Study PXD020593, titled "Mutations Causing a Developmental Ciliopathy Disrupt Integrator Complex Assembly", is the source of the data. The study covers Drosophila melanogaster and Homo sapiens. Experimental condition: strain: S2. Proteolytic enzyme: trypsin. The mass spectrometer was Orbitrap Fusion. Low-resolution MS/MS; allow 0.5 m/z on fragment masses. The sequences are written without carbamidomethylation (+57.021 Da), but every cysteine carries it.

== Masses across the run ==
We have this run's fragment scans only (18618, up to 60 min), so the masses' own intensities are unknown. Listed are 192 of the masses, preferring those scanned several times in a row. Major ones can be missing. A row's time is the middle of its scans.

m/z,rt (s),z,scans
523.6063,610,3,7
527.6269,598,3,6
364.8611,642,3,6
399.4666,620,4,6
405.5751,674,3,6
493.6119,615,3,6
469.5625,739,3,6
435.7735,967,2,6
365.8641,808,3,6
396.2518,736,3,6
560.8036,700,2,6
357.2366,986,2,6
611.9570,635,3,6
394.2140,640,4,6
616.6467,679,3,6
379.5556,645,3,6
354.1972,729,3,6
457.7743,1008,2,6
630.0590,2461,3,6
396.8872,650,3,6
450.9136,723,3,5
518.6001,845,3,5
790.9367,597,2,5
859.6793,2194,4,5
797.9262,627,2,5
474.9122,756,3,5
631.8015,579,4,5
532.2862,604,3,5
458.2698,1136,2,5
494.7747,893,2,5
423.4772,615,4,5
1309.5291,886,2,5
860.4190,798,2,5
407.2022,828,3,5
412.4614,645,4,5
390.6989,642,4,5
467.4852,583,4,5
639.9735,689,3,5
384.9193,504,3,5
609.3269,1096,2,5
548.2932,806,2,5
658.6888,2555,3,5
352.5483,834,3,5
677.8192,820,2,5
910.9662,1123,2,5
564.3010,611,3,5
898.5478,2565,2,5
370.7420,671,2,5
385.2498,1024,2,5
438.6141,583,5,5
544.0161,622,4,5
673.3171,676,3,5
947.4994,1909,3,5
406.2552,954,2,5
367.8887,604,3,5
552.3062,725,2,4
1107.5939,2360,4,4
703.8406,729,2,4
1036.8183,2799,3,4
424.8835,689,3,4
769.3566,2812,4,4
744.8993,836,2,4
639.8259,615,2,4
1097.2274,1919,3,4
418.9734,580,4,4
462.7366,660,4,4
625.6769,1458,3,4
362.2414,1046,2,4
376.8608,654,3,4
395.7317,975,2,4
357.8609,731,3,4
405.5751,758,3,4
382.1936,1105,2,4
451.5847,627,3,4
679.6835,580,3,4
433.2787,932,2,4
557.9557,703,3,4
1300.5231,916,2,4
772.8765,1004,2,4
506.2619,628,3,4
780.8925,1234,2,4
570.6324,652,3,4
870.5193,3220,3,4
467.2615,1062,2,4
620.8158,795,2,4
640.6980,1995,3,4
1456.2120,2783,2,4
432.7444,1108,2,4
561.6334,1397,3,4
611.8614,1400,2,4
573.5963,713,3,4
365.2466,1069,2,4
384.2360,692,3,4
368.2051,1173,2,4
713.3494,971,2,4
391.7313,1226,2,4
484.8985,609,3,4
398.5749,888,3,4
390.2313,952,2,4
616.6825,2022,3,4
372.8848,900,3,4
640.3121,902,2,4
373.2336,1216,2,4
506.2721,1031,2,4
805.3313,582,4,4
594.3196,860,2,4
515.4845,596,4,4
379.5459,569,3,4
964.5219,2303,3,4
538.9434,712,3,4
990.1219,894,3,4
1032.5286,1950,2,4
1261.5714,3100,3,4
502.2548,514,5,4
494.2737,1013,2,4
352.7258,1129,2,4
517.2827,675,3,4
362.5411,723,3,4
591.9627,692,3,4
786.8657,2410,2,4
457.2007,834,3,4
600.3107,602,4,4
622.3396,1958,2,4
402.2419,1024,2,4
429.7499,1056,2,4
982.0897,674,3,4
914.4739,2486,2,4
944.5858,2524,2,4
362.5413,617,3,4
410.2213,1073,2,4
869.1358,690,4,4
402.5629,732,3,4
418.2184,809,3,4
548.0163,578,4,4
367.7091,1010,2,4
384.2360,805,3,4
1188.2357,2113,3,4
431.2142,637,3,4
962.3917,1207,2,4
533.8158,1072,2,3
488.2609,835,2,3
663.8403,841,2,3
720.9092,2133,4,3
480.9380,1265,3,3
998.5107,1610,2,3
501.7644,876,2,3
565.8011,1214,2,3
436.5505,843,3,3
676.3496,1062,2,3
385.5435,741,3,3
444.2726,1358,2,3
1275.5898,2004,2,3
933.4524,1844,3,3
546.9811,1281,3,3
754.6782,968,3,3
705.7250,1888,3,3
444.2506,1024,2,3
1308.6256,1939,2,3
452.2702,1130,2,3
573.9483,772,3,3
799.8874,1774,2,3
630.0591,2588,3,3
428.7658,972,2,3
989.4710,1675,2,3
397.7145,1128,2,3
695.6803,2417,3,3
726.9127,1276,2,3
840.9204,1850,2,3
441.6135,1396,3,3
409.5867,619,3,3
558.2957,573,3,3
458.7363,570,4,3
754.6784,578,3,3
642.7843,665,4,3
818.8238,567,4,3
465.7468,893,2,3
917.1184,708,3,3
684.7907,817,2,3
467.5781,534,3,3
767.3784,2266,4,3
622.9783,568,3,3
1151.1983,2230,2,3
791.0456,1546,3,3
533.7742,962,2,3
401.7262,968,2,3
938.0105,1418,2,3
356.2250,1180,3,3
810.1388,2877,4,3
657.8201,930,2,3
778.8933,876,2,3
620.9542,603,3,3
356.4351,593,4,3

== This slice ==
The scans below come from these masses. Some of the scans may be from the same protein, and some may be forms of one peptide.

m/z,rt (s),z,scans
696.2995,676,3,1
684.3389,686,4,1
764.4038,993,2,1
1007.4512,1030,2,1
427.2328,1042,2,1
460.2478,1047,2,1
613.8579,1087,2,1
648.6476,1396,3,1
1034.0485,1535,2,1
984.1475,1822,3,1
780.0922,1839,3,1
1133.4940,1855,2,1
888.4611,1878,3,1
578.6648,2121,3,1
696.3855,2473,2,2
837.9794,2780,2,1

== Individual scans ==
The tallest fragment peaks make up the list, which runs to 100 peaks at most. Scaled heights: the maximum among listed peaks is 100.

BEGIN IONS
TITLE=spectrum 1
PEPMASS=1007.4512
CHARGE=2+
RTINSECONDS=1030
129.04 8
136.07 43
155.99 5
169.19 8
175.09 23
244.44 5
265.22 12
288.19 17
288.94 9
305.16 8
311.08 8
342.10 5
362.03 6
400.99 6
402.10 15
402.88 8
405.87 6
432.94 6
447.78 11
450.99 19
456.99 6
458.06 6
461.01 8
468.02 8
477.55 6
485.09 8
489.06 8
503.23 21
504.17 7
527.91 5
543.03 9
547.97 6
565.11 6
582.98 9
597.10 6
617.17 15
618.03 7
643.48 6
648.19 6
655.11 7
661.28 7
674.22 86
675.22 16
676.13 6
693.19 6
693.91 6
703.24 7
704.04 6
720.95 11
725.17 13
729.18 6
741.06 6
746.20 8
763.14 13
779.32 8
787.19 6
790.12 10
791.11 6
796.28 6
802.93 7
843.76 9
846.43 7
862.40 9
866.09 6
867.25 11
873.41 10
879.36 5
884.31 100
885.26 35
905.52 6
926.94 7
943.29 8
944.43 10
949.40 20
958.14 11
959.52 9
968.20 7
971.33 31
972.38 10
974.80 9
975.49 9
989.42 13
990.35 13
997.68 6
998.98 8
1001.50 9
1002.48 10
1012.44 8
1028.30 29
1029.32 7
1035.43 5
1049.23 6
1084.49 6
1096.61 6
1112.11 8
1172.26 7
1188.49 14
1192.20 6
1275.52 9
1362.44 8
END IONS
Matched peaks:
175.09 → y1 +R
288.19 → y2 +I
402.10 → y3 +N
503.23 → y4 +T
617.17 → y5 +N
674.22 → y6 +G
787.19 → y7 +I
884.31 → y8 +P
971.33 → y9 +S
1028.30 → y10 +G
1188.49 → y11 +C
1275.52 → y12 +S
1362.44 → y13 +S
725.17 → y14^2 +S
450.99 → b4
565.11 → b5 +N
485.09 → y4-18
867.25 → y8-17
432.94 → b4-18
547.97 → b5-17
720.95 → b7-18
968.20 → b9-18
136.07 → imm. Y
504.17 → y4 13C
618.03 → y5 13C
675.22 → y6 13C
885.26 → y8 13C
972.38 → y9 13C
1029.32 → y10 13C
Proposed peptide: ADYTNSSSCGSPIGNTNIR - almost certain
From: LD23158p (Dmel\CG2247, Q9VYW5)

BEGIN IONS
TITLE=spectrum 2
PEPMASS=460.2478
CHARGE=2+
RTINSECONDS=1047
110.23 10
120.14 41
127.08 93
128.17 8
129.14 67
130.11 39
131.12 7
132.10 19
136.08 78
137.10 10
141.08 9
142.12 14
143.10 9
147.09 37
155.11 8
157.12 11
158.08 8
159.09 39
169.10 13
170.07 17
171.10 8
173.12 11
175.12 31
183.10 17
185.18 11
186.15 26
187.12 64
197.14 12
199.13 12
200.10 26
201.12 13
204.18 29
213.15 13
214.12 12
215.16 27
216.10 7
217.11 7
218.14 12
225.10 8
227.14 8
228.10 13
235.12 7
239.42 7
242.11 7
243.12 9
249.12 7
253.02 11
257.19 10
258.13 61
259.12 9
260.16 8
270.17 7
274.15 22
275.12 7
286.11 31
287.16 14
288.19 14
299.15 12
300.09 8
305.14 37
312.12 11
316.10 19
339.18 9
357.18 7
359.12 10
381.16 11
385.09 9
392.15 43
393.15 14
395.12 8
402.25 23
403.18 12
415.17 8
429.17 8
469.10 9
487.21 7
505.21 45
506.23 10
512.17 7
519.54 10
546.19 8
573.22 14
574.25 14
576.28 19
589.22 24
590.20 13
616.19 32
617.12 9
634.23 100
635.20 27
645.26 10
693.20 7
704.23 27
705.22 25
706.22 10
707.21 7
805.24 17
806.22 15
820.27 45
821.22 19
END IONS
Matched peaks:
147.09 → y1 +K
204.18 → y2 +G
305.14 → y3 +T
392.15 → y4 +S
505.21 → y5 +L
634.23 → y6 +E
820.27 → y7 +W
286.11 → b2 +VW
415.17 → b3 +E
129.14 → y1-18
487.21 → y5-18
258.13 → a2
159.09 → imm. W
393.15 → y4 13C
506.23 → y5 13C
635.20 → y6 13C
821.22 → y7 13C
Proposed peptide: VWELSTGK - almost certain
From: Protein will die slowly (wds, Q9V3J8)

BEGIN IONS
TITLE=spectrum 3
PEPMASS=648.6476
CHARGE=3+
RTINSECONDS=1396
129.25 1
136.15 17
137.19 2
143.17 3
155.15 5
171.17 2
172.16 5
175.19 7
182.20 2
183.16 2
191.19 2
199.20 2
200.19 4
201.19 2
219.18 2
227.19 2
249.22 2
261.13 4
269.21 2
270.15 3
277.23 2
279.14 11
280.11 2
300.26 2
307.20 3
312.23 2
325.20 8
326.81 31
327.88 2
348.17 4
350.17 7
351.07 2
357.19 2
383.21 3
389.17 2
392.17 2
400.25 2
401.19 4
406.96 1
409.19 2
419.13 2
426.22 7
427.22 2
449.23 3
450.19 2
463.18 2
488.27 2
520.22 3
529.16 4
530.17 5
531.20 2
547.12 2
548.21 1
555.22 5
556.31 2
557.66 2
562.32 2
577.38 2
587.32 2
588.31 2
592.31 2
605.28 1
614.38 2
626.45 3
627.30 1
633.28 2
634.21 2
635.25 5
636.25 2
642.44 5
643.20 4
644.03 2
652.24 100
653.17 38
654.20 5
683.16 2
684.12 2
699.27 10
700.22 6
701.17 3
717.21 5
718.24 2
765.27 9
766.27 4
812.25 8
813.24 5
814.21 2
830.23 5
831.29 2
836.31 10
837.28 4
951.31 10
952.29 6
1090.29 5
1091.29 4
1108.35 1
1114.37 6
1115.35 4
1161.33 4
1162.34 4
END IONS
Matched peaks:
426.22 → y3 +NHR
555.22 → y4 +E
652.24 → y5 +P
326.81 → y5^2
765.27 → y6 +I
836.31 → y7 +A
951.31 → y8 +D
1114.37 → y9 +Y
557.66 → y9^2
614.38 → y10^2 +L
717.21 → b7
830.23 → b8 +L
529.16 → b5-18
812.25 → b8-18
699.27 → y12^2 or b7-18
136.15 → imm. Y
427.22 → y3 13C
556.31 → y4 13C
653.17 → y5 13C
718.24 → b7 13C
766.27 → y6 13C
831.29 → b8 13C
837.28 → y7 13C
952.29 → y8 13C
1115.35 → y9 13C
Proposed peptide: QASMELGLYDAIPENHR - almost certain
From: Gag protein (gag, O96739)

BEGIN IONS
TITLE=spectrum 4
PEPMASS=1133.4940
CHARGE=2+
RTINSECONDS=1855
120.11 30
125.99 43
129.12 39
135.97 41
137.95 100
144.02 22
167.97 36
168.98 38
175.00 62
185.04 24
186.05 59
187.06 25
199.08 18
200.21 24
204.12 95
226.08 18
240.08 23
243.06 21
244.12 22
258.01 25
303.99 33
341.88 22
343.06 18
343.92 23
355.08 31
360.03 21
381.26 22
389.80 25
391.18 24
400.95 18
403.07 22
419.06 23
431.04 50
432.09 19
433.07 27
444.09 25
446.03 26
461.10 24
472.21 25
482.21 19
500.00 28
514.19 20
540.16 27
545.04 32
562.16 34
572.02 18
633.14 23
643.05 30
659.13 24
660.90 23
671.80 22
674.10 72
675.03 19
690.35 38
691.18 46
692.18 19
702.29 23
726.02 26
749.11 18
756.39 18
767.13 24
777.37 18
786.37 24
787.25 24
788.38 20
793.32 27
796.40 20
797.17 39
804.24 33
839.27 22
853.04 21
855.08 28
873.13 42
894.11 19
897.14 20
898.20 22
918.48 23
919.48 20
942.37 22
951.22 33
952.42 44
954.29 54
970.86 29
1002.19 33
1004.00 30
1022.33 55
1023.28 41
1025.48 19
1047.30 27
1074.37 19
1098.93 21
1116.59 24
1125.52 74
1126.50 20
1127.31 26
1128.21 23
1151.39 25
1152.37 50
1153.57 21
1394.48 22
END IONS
Matched peaks: no assignments
Proposed peptide: not identified

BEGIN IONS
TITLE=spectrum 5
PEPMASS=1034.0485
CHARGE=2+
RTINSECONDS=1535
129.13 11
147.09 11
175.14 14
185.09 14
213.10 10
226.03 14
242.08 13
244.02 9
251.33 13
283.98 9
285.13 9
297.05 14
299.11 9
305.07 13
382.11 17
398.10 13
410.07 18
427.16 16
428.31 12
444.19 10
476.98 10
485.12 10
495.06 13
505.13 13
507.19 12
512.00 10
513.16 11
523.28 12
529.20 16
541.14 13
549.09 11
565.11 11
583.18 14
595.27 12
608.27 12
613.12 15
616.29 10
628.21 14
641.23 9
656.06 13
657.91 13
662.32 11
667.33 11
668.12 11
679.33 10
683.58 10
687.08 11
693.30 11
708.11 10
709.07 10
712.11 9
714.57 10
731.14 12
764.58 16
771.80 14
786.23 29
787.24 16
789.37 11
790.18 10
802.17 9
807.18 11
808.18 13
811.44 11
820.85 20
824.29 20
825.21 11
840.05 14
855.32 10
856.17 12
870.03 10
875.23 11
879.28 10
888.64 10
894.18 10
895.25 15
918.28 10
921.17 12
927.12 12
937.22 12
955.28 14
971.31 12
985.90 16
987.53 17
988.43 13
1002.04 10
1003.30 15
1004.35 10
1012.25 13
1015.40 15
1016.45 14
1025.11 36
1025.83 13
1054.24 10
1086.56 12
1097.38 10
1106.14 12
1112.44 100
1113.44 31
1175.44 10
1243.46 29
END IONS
Matched peaks:
147.09 → y1 +K
305.07 → y3 +TG
505.13 → y5 +TV
786.23 → y8 +PAL
1015.40 → y10 +QT
1112.44 → y11 +P
1243.46 → y12 +M
242.08 → b3 +AGL
427.16 → b5 +AN
824.29 → b9
955.28 → b10 +M
410.07 → b5-17
507.19 → b6-17
708.11 → b8-17
807.18 → b9-17
583.18 → a7
1025.11 → prec-18^2
787.24 → y8 13C
825.21 → b9 13C
1113.44 → y11 13C
Proposed peptide: AGLANPSNVMPQTPALTVTGK - almost certain
From: LD23158p (Dmel\CG2247, Q9VYW5)

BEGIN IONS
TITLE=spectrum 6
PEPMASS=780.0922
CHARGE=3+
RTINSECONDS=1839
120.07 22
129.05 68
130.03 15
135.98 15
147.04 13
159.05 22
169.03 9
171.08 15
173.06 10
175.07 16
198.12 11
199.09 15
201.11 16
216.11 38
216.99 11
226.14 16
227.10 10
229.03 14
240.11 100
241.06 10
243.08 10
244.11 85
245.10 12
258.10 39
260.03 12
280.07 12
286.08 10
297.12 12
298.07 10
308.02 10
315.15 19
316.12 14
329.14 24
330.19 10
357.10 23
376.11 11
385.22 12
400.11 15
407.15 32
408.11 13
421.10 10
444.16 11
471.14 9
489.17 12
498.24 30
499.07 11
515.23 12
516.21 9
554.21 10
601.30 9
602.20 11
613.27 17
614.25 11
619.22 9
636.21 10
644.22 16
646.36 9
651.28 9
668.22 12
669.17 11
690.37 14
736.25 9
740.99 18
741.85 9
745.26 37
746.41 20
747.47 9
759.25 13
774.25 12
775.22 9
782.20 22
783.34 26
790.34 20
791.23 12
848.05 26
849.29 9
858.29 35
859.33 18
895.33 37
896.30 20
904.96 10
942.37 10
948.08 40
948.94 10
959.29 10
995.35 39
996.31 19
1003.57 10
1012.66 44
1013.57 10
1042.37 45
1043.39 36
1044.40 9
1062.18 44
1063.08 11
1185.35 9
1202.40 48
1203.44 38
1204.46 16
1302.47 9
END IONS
Matched peaks:
175.07 → y1 +R
515.23 → y4 +LNI
258.10 → y4^2
745.26 → y6 +TE
858.29 → y7 +L
995.35 → y8 +H
690.37 → y12^2
790.34 → y14^2 +SL
948.08 → y17^2 +SLD
1012.66 → y18^2 +E
1062.18 → y19^2 +V
216.11 → b2 +SK
315.15 → b3 +V
444.16 → b4 +E
759.25 → b7 +SLD
959.29 → b9 +SL
740.99 → b14^2
297.12 → b3-18
942.37 → b9-17
644.22 → y5 or b6
848.05 → y15^2 or b16^2
774.25 → prec-18^3
746.41 → y6 13C
859.33 → y7 13C
996.31 → y8 13C
Proposed peptide: SKVESLDSLGDLVHLTELNIR - almost certain
From: LD23158p (Dmel\CG2247, Q9VYW5)

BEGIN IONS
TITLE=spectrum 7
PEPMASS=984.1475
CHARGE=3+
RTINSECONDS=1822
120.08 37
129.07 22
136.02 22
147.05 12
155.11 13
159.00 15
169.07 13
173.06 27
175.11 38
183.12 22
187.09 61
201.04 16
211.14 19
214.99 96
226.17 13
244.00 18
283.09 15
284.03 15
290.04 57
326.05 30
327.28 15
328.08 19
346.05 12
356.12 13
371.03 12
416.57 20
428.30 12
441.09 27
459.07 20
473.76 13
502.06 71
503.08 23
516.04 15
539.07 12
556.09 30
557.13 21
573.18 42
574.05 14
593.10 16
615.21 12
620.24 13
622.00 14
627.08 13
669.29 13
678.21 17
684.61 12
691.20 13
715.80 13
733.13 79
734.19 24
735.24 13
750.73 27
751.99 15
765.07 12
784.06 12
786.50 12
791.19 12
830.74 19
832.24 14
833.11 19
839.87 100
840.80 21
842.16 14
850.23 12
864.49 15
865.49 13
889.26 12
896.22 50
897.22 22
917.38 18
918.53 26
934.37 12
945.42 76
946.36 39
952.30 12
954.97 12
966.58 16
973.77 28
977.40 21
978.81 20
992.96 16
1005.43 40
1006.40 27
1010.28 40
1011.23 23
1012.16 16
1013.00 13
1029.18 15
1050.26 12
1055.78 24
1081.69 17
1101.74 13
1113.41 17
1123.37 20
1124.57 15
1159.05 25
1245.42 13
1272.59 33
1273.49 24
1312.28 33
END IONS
Matched peaks:
175.11 → y1 +R
290.04 → y2 +D
502.06 → y4 +PD
573.18 → y5 +A
733.13 → y6 +C
896.22 → y7 +Y
1010.28 → y8 +N
1123.37 → y9 +L
791.19 → y13^2
839.87 → y14^2 +P
973.77 → y17^2 +PGI
1312.28 → y23^2
214.99 → b2 +DV
328.08 → b3 +I
1005.43 → b9
1272.59 → b12 +PGI
556.09 → y5-17
187.09 → a2
136.02 → imm. Y
503.08 → y4 13C
574.05 → y5 13C
734.19 → y6 13C
897.22 → y7 13C
1006.40 → b9 13C
1011.23 → y8 13C
Proposed peptide: DVIPVERPVPGIPLDDDLNYCAPDDR - almost certain
From: LD23158p (Dmel\CG2247, Q9VYW5)

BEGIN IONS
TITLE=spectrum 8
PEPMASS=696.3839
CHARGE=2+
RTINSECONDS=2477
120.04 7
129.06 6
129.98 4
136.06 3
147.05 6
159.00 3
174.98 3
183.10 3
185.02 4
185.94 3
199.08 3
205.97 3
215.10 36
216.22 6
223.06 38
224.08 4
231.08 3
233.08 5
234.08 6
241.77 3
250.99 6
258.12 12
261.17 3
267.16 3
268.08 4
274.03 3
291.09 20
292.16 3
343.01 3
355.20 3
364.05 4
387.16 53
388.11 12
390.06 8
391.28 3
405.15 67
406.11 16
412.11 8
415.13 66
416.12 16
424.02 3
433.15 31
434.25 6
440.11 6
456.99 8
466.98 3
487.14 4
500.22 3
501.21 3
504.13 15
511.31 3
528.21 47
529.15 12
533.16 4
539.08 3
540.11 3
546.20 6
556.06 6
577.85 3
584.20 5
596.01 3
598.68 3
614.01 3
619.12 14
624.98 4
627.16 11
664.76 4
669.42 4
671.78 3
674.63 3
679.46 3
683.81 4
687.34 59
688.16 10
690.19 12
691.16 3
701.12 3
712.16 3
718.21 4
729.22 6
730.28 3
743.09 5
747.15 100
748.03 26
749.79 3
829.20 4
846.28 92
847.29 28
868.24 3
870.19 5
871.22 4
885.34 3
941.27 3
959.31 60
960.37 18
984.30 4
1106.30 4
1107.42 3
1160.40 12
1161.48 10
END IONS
Matched peaks: no assignments
Proposed peptide: not identified

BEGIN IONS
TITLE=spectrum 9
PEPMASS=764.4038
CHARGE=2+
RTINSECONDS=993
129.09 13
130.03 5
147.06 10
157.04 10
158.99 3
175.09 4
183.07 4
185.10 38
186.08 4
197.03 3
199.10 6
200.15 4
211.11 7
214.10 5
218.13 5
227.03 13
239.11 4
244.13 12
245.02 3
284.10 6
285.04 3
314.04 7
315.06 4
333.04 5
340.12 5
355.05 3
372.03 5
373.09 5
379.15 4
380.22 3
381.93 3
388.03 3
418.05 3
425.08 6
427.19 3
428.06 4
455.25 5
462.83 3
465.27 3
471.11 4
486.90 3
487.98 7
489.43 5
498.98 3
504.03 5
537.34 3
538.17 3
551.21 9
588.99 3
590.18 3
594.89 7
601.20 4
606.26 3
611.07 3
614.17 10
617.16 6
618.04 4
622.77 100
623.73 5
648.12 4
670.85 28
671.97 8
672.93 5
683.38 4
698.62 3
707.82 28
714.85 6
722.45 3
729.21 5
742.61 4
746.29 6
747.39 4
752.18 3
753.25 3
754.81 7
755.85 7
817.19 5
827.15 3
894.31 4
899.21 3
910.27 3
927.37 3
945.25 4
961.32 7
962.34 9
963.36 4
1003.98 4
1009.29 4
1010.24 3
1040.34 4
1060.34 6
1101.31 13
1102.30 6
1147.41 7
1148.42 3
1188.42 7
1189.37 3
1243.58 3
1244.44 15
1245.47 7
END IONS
Matched peaks:
147.06 → y1 +K
218.13 → y2 +A
418.05 → y4 +TV
617.16 → y6 +QA
746.29 → y7 +E
1147.41 → y11
1244.44 → y12 +P
622.77 → y12^2
185.10 → b2 +AL
284.10 → b3 +V
129.09 → y1-18
927.37 → y9-18
894.31 → b9-17
157.04 → a2
614.17 → y12-18^2 or y12-17^2
1148.42 → y11 13C
1245.47 → y12 13C
Proposed peptide: ALVPSDQAEQATVAK - almost certain
From: Protein wings apart-like (wapl, Q9W517)

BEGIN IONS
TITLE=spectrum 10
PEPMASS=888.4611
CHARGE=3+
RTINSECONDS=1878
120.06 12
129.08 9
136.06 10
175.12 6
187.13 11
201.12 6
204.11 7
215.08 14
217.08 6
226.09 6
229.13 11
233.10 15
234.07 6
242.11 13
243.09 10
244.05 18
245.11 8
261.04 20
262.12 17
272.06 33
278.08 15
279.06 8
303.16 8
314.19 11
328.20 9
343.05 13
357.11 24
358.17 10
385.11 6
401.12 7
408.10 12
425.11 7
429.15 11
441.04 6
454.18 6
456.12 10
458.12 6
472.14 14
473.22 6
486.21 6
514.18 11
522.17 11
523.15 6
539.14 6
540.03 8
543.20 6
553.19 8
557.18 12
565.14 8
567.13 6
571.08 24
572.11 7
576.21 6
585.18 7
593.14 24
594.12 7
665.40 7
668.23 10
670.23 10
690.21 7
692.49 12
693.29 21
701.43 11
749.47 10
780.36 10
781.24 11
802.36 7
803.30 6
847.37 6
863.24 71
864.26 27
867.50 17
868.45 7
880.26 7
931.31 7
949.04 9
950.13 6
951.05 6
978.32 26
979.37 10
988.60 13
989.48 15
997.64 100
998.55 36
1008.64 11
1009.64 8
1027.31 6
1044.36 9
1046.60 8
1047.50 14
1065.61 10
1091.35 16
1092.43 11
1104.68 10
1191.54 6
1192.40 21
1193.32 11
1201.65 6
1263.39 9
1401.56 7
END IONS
Matched peaks:
204.11 → y2 +GK
303.16 → y3 +V
802.36 → y7
701.43 → y12^2
949.04 → y16^2
997.64 → y17^2 +P
1047.50 → y18^2 +V
1104.68 → y19^2 +D
215.08 → b2 +VD
328.20 → b3 +I
456.12 → b4 +Q
571.08 → b5 +D
670.23 → b6 +V
129.08 → y1-18
553.19 → b5-18
749.47 → b7-18
187.13 → a2 or y2-17
692.49 → y12-18^2 or y18-18^3
988.60 → b17^2 or y17-18^2
1044.36 → y9 or b18-17^2
120.06 → imm. F
136.06 → imm. Y
572.11 → b5 13C
Proposed peptide: VDIQDVPYFNAPIFLENKEQVGK - almost certain
From: H/ACA ribonucleoprotein complex subunit 1 (Gar1, Q7KVQ0)

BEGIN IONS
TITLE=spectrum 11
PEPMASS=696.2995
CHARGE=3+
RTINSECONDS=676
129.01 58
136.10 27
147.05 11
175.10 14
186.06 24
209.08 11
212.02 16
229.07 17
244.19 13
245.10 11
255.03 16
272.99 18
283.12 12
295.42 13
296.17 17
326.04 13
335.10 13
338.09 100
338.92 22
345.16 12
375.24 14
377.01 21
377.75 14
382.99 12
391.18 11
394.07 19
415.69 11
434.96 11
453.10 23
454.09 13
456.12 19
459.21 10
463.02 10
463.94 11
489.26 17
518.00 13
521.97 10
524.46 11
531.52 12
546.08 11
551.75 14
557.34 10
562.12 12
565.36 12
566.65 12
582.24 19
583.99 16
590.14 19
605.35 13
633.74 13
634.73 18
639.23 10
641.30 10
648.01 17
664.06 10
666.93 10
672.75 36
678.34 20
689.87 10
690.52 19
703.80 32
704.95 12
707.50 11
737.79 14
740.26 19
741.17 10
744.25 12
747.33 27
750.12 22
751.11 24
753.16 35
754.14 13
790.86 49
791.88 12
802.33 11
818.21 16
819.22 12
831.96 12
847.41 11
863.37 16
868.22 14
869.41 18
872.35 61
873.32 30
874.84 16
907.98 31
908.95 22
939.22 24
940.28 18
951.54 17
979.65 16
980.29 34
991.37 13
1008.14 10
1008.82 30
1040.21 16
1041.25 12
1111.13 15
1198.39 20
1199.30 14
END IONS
Matched peaks:
175.10 → y1 +R
338.09 → y2 +Y
453.10 → y3 +D
590.14 → y4 +H
753.16 → y5 +Y
868.22 → y6 +D
939.22 → y7 +A
1198.39 → y10 +SAT
703.80 → y12^2 +HA
747.33 → y13^2 +S
790.86 → y14^2 +S
872.35 → y15^2 +Y
907.98 → y16^2 +A
951.54 → y17^2 +S
980.29 → y18^2 +G
672.75 → y19^3 +G
129.01 → b2 +AG
186.06 → b3 +G
272.99 → b4 +S
818.21 → b9
255.03 → b4-18
326.04 → b5-18
690.52 → prec-18^3
136.10 → imm. Y
754.14 → y5 13C
940.28 → y7 13C
1199.30 → y10 13C
Proposed peptide: AGGSAYSSHASATADYHDYR - almost certain
From: Uncharacterized protein CG1677 (CG1677, Q0E5N4)

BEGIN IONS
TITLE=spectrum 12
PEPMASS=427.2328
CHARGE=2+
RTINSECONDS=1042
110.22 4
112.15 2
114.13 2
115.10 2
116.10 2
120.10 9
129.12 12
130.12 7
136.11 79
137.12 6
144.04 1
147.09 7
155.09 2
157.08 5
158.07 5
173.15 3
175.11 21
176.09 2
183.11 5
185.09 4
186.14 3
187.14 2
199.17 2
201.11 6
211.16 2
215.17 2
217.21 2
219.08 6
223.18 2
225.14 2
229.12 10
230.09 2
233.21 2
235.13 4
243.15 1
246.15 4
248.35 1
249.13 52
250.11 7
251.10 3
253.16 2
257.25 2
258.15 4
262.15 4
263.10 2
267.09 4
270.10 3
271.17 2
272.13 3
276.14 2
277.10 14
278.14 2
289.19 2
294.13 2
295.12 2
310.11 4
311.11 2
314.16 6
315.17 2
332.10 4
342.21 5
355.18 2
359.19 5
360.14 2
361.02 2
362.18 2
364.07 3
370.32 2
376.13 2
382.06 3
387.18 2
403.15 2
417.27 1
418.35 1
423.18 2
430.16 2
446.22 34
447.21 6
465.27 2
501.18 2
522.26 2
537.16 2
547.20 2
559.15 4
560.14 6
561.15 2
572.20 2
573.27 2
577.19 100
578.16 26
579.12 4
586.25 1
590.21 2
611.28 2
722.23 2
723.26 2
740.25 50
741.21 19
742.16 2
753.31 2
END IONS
Matched peaks:
175.11 → y1 +R
246.15 → y2 +A
359.19 → y3 +L
446.22 → y4 +S
577.19 → y5 +M
740.25 → y6 +Y
277.10 → b2 +IY
157.08 → y1-18
229.12 → y2-17
342.21 → y3-17
723.26 → y6-17
249.13 → a2
136.11 → imm. Y
360.14 → y3 13C
447.21 → y4 13C
578.16 → y5 13C
741.21 → y6 13C
Proposed peptide: IYMSLAR - almost certain
From: Gag protein (gag, O96739)

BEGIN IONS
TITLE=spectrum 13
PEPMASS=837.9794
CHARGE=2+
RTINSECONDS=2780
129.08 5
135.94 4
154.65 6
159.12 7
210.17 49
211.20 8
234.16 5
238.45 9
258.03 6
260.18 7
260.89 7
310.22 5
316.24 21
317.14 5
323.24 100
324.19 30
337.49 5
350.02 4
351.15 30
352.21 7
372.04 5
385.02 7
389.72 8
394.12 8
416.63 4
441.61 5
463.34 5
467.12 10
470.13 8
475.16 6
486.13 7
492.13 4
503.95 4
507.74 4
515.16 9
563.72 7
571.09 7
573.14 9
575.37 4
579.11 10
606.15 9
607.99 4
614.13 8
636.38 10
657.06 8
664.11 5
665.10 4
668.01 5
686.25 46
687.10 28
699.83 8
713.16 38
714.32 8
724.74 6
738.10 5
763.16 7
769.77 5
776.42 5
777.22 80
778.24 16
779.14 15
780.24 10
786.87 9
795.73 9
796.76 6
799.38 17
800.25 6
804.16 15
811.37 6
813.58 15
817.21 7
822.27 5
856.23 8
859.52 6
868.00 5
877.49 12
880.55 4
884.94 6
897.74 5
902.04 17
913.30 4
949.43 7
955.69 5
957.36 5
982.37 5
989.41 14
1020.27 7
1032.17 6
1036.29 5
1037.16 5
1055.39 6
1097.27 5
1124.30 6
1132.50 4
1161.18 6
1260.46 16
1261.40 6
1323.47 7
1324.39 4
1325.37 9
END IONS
Matched peaks: no assignments
Proposed peptide: no peptide assigned

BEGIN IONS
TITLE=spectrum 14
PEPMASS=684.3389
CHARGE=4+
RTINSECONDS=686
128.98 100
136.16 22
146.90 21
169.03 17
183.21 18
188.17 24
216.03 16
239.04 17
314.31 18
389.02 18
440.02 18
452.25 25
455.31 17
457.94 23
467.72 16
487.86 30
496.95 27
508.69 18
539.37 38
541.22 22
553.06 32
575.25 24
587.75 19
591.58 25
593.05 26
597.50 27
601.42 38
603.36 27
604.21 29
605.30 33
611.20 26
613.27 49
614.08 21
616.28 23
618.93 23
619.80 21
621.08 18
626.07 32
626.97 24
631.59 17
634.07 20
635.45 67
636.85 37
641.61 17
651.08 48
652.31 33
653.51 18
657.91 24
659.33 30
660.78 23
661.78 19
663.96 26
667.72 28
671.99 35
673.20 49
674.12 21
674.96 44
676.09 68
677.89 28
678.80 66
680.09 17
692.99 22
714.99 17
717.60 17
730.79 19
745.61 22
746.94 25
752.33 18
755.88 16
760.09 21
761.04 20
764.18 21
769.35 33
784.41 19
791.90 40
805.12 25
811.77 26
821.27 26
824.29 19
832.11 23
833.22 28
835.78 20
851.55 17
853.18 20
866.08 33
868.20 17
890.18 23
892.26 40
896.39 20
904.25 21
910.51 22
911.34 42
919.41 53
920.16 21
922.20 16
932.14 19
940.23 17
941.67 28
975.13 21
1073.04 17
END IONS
Matched peaks: no assignments
Proposed peptide: none found

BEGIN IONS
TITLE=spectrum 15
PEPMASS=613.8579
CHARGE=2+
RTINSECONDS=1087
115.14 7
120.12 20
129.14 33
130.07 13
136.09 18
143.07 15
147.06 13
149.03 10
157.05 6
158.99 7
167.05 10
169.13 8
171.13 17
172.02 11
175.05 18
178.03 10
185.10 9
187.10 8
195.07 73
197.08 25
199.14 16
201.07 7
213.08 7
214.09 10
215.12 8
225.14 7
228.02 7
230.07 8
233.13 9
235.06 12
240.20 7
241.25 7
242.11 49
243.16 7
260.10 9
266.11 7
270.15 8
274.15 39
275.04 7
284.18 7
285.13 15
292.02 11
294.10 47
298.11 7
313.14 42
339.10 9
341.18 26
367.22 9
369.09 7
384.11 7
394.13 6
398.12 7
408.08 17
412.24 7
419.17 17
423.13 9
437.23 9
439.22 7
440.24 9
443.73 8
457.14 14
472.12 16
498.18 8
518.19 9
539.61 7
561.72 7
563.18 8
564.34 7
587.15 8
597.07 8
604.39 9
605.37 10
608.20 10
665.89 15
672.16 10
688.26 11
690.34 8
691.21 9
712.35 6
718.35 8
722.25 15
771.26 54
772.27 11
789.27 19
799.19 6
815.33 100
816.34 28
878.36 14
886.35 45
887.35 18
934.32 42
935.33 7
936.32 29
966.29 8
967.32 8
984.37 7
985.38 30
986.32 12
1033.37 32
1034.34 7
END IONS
Matched peaks:
147.06 → y1 +K
419.17 → y4 +NSA
518.19 → y5 +V
718.35 → y7 +SL
815.33 → y8 +P
886.35 → y9 +A
443.73 → y9^2
985.38 → y10 +V
143.07 → b2 +AA
242.11 → b3 +V
341.18 → b4 +V
412.24 → b5 +A
129.14 → y1-18
201.07 → y2-17
394.13 → b5-18
115.14 → a2
214.09 → a3
313.14 → a4
384.11 → a5
816.34 → y8 13C
887.35 → y9 13C
986.32 → y10 13C
Proposed peptide: AAVVAPSLVNSAK - almost certain
From: Probable ATP-dependent RNA helicase DDX46 (Prp5, Q9VXW2)

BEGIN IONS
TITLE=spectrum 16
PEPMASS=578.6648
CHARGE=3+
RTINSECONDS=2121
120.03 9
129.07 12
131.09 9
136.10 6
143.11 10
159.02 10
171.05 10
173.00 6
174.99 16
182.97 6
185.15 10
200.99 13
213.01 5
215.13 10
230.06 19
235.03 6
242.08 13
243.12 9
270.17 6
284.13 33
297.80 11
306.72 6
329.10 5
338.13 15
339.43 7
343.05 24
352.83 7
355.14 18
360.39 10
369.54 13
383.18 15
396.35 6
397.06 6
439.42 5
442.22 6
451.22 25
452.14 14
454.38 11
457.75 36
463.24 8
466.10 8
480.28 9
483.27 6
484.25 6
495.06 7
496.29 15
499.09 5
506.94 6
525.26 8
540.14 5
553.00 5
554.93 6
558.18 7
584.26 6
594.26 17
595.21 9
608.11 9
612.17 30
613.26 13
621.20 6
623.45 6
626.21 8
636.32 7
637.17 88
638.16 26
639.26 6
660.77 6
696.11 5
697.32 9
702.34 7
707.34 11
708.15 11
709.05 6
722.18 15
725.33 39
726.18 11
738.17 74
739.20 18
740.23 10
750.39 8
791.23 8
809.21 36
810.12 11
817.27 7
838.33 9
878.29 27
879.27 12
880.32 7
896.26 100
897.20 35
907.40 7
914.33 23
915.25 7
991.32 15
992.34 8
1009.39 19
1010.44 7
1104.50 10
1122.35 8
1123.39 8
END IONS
Matched peaks:
174.99 → y1 +R
338.13 → y2 +Y
451.22 → y3 +L
637.17 → y5 +GE
738.17 → y6 +T
369.54 → y6^2
809.21 → y7 +A
896.26 → y8 +S
1009.39 → y9 +L
1122.35 → y10 +L
171.05 → b2 +LG
284.13 → b3 +L
383.18 → b4 +V
484.25 → b5 +T
612.17 → b6 +Q
725.33 → b7 +L
838.33 → b8 +L
463.24 → b9^2 +S
791.23 → y7-18
466.10 → b5-18
594.26 → b6-18
707.34 → b7-18
907.40 → b9-18
454.38 → b9-18^2
697.32 → a7
136.10 → imm. Y
595.21 → b6-18 13C
613.26 → b6 13C
638.16 → y5 13C
726.18 → b7 13C
739.20 → y6 13C
810.12 → y7 13C
897.20 → y8 13C
1010.44 → y9 13C
Proposed peptide: LGLVTQLLSATGELYR - almost certain
From: LD23158p (Dmel\CG2247, Q9VYW5)

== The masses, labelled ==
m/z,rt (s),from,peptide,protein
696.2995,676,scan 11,AGGSAYSSHASATADYHDYR,Uncharacterized protein CG1677 (Q0E5N4)
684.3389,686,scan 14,unlabelled,-
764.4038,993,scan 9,ALVPSDQAEQATVAK,wapl
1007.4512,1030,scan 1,ADYTNSSSCGSPIGNTNIR,LD23158p (Q9VYW5)
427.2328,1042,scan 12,IYMSLAR,gag
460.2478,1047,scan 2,VWELSTGK,wds
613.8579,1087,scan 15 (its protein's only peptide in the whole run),AAVVAPSLVNSAK,Prp5 (rests on one peptide)
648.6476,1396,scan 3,QASMELGLYDAIPENHR,gag
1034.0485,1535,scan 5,AGLANPSNVMPQTPALTVTGK,LD23158p (Q9VYW5)
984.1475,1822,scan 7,DVIPVERPVPGIPLDDDLNYCAPDDR,LD23158p (Q9VYW5)
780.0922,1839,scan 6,SKVESLDSLGDLVHLTELNIR,LD23158p (Q9VYW5)
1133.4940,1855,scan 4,unlabelled,-
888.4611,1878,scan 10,VDIQDVPYFNAPIFLENKEQVGK,Gar1
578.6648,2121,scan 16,LGLVTQLLSATGELYR,LD23158p (Q9VYW5)
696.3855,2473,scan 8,unlabelled,-
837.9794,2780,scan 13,unlabelled,-

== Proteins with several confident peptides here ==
- Scans 1, 5, 6, 7 and 16: 5 peptides of LD23158p (Dmel\CG2247, Q9VYW5). These scans cover residues 423-443, 473-491, 792-812, 948-963 and 968-993 of its 1048 residues.
- Scans 3 and 12: 2 peptides of Gag protein (gag, O96739). These scans cover residues 170-176 and 187-203 of its 347 residues.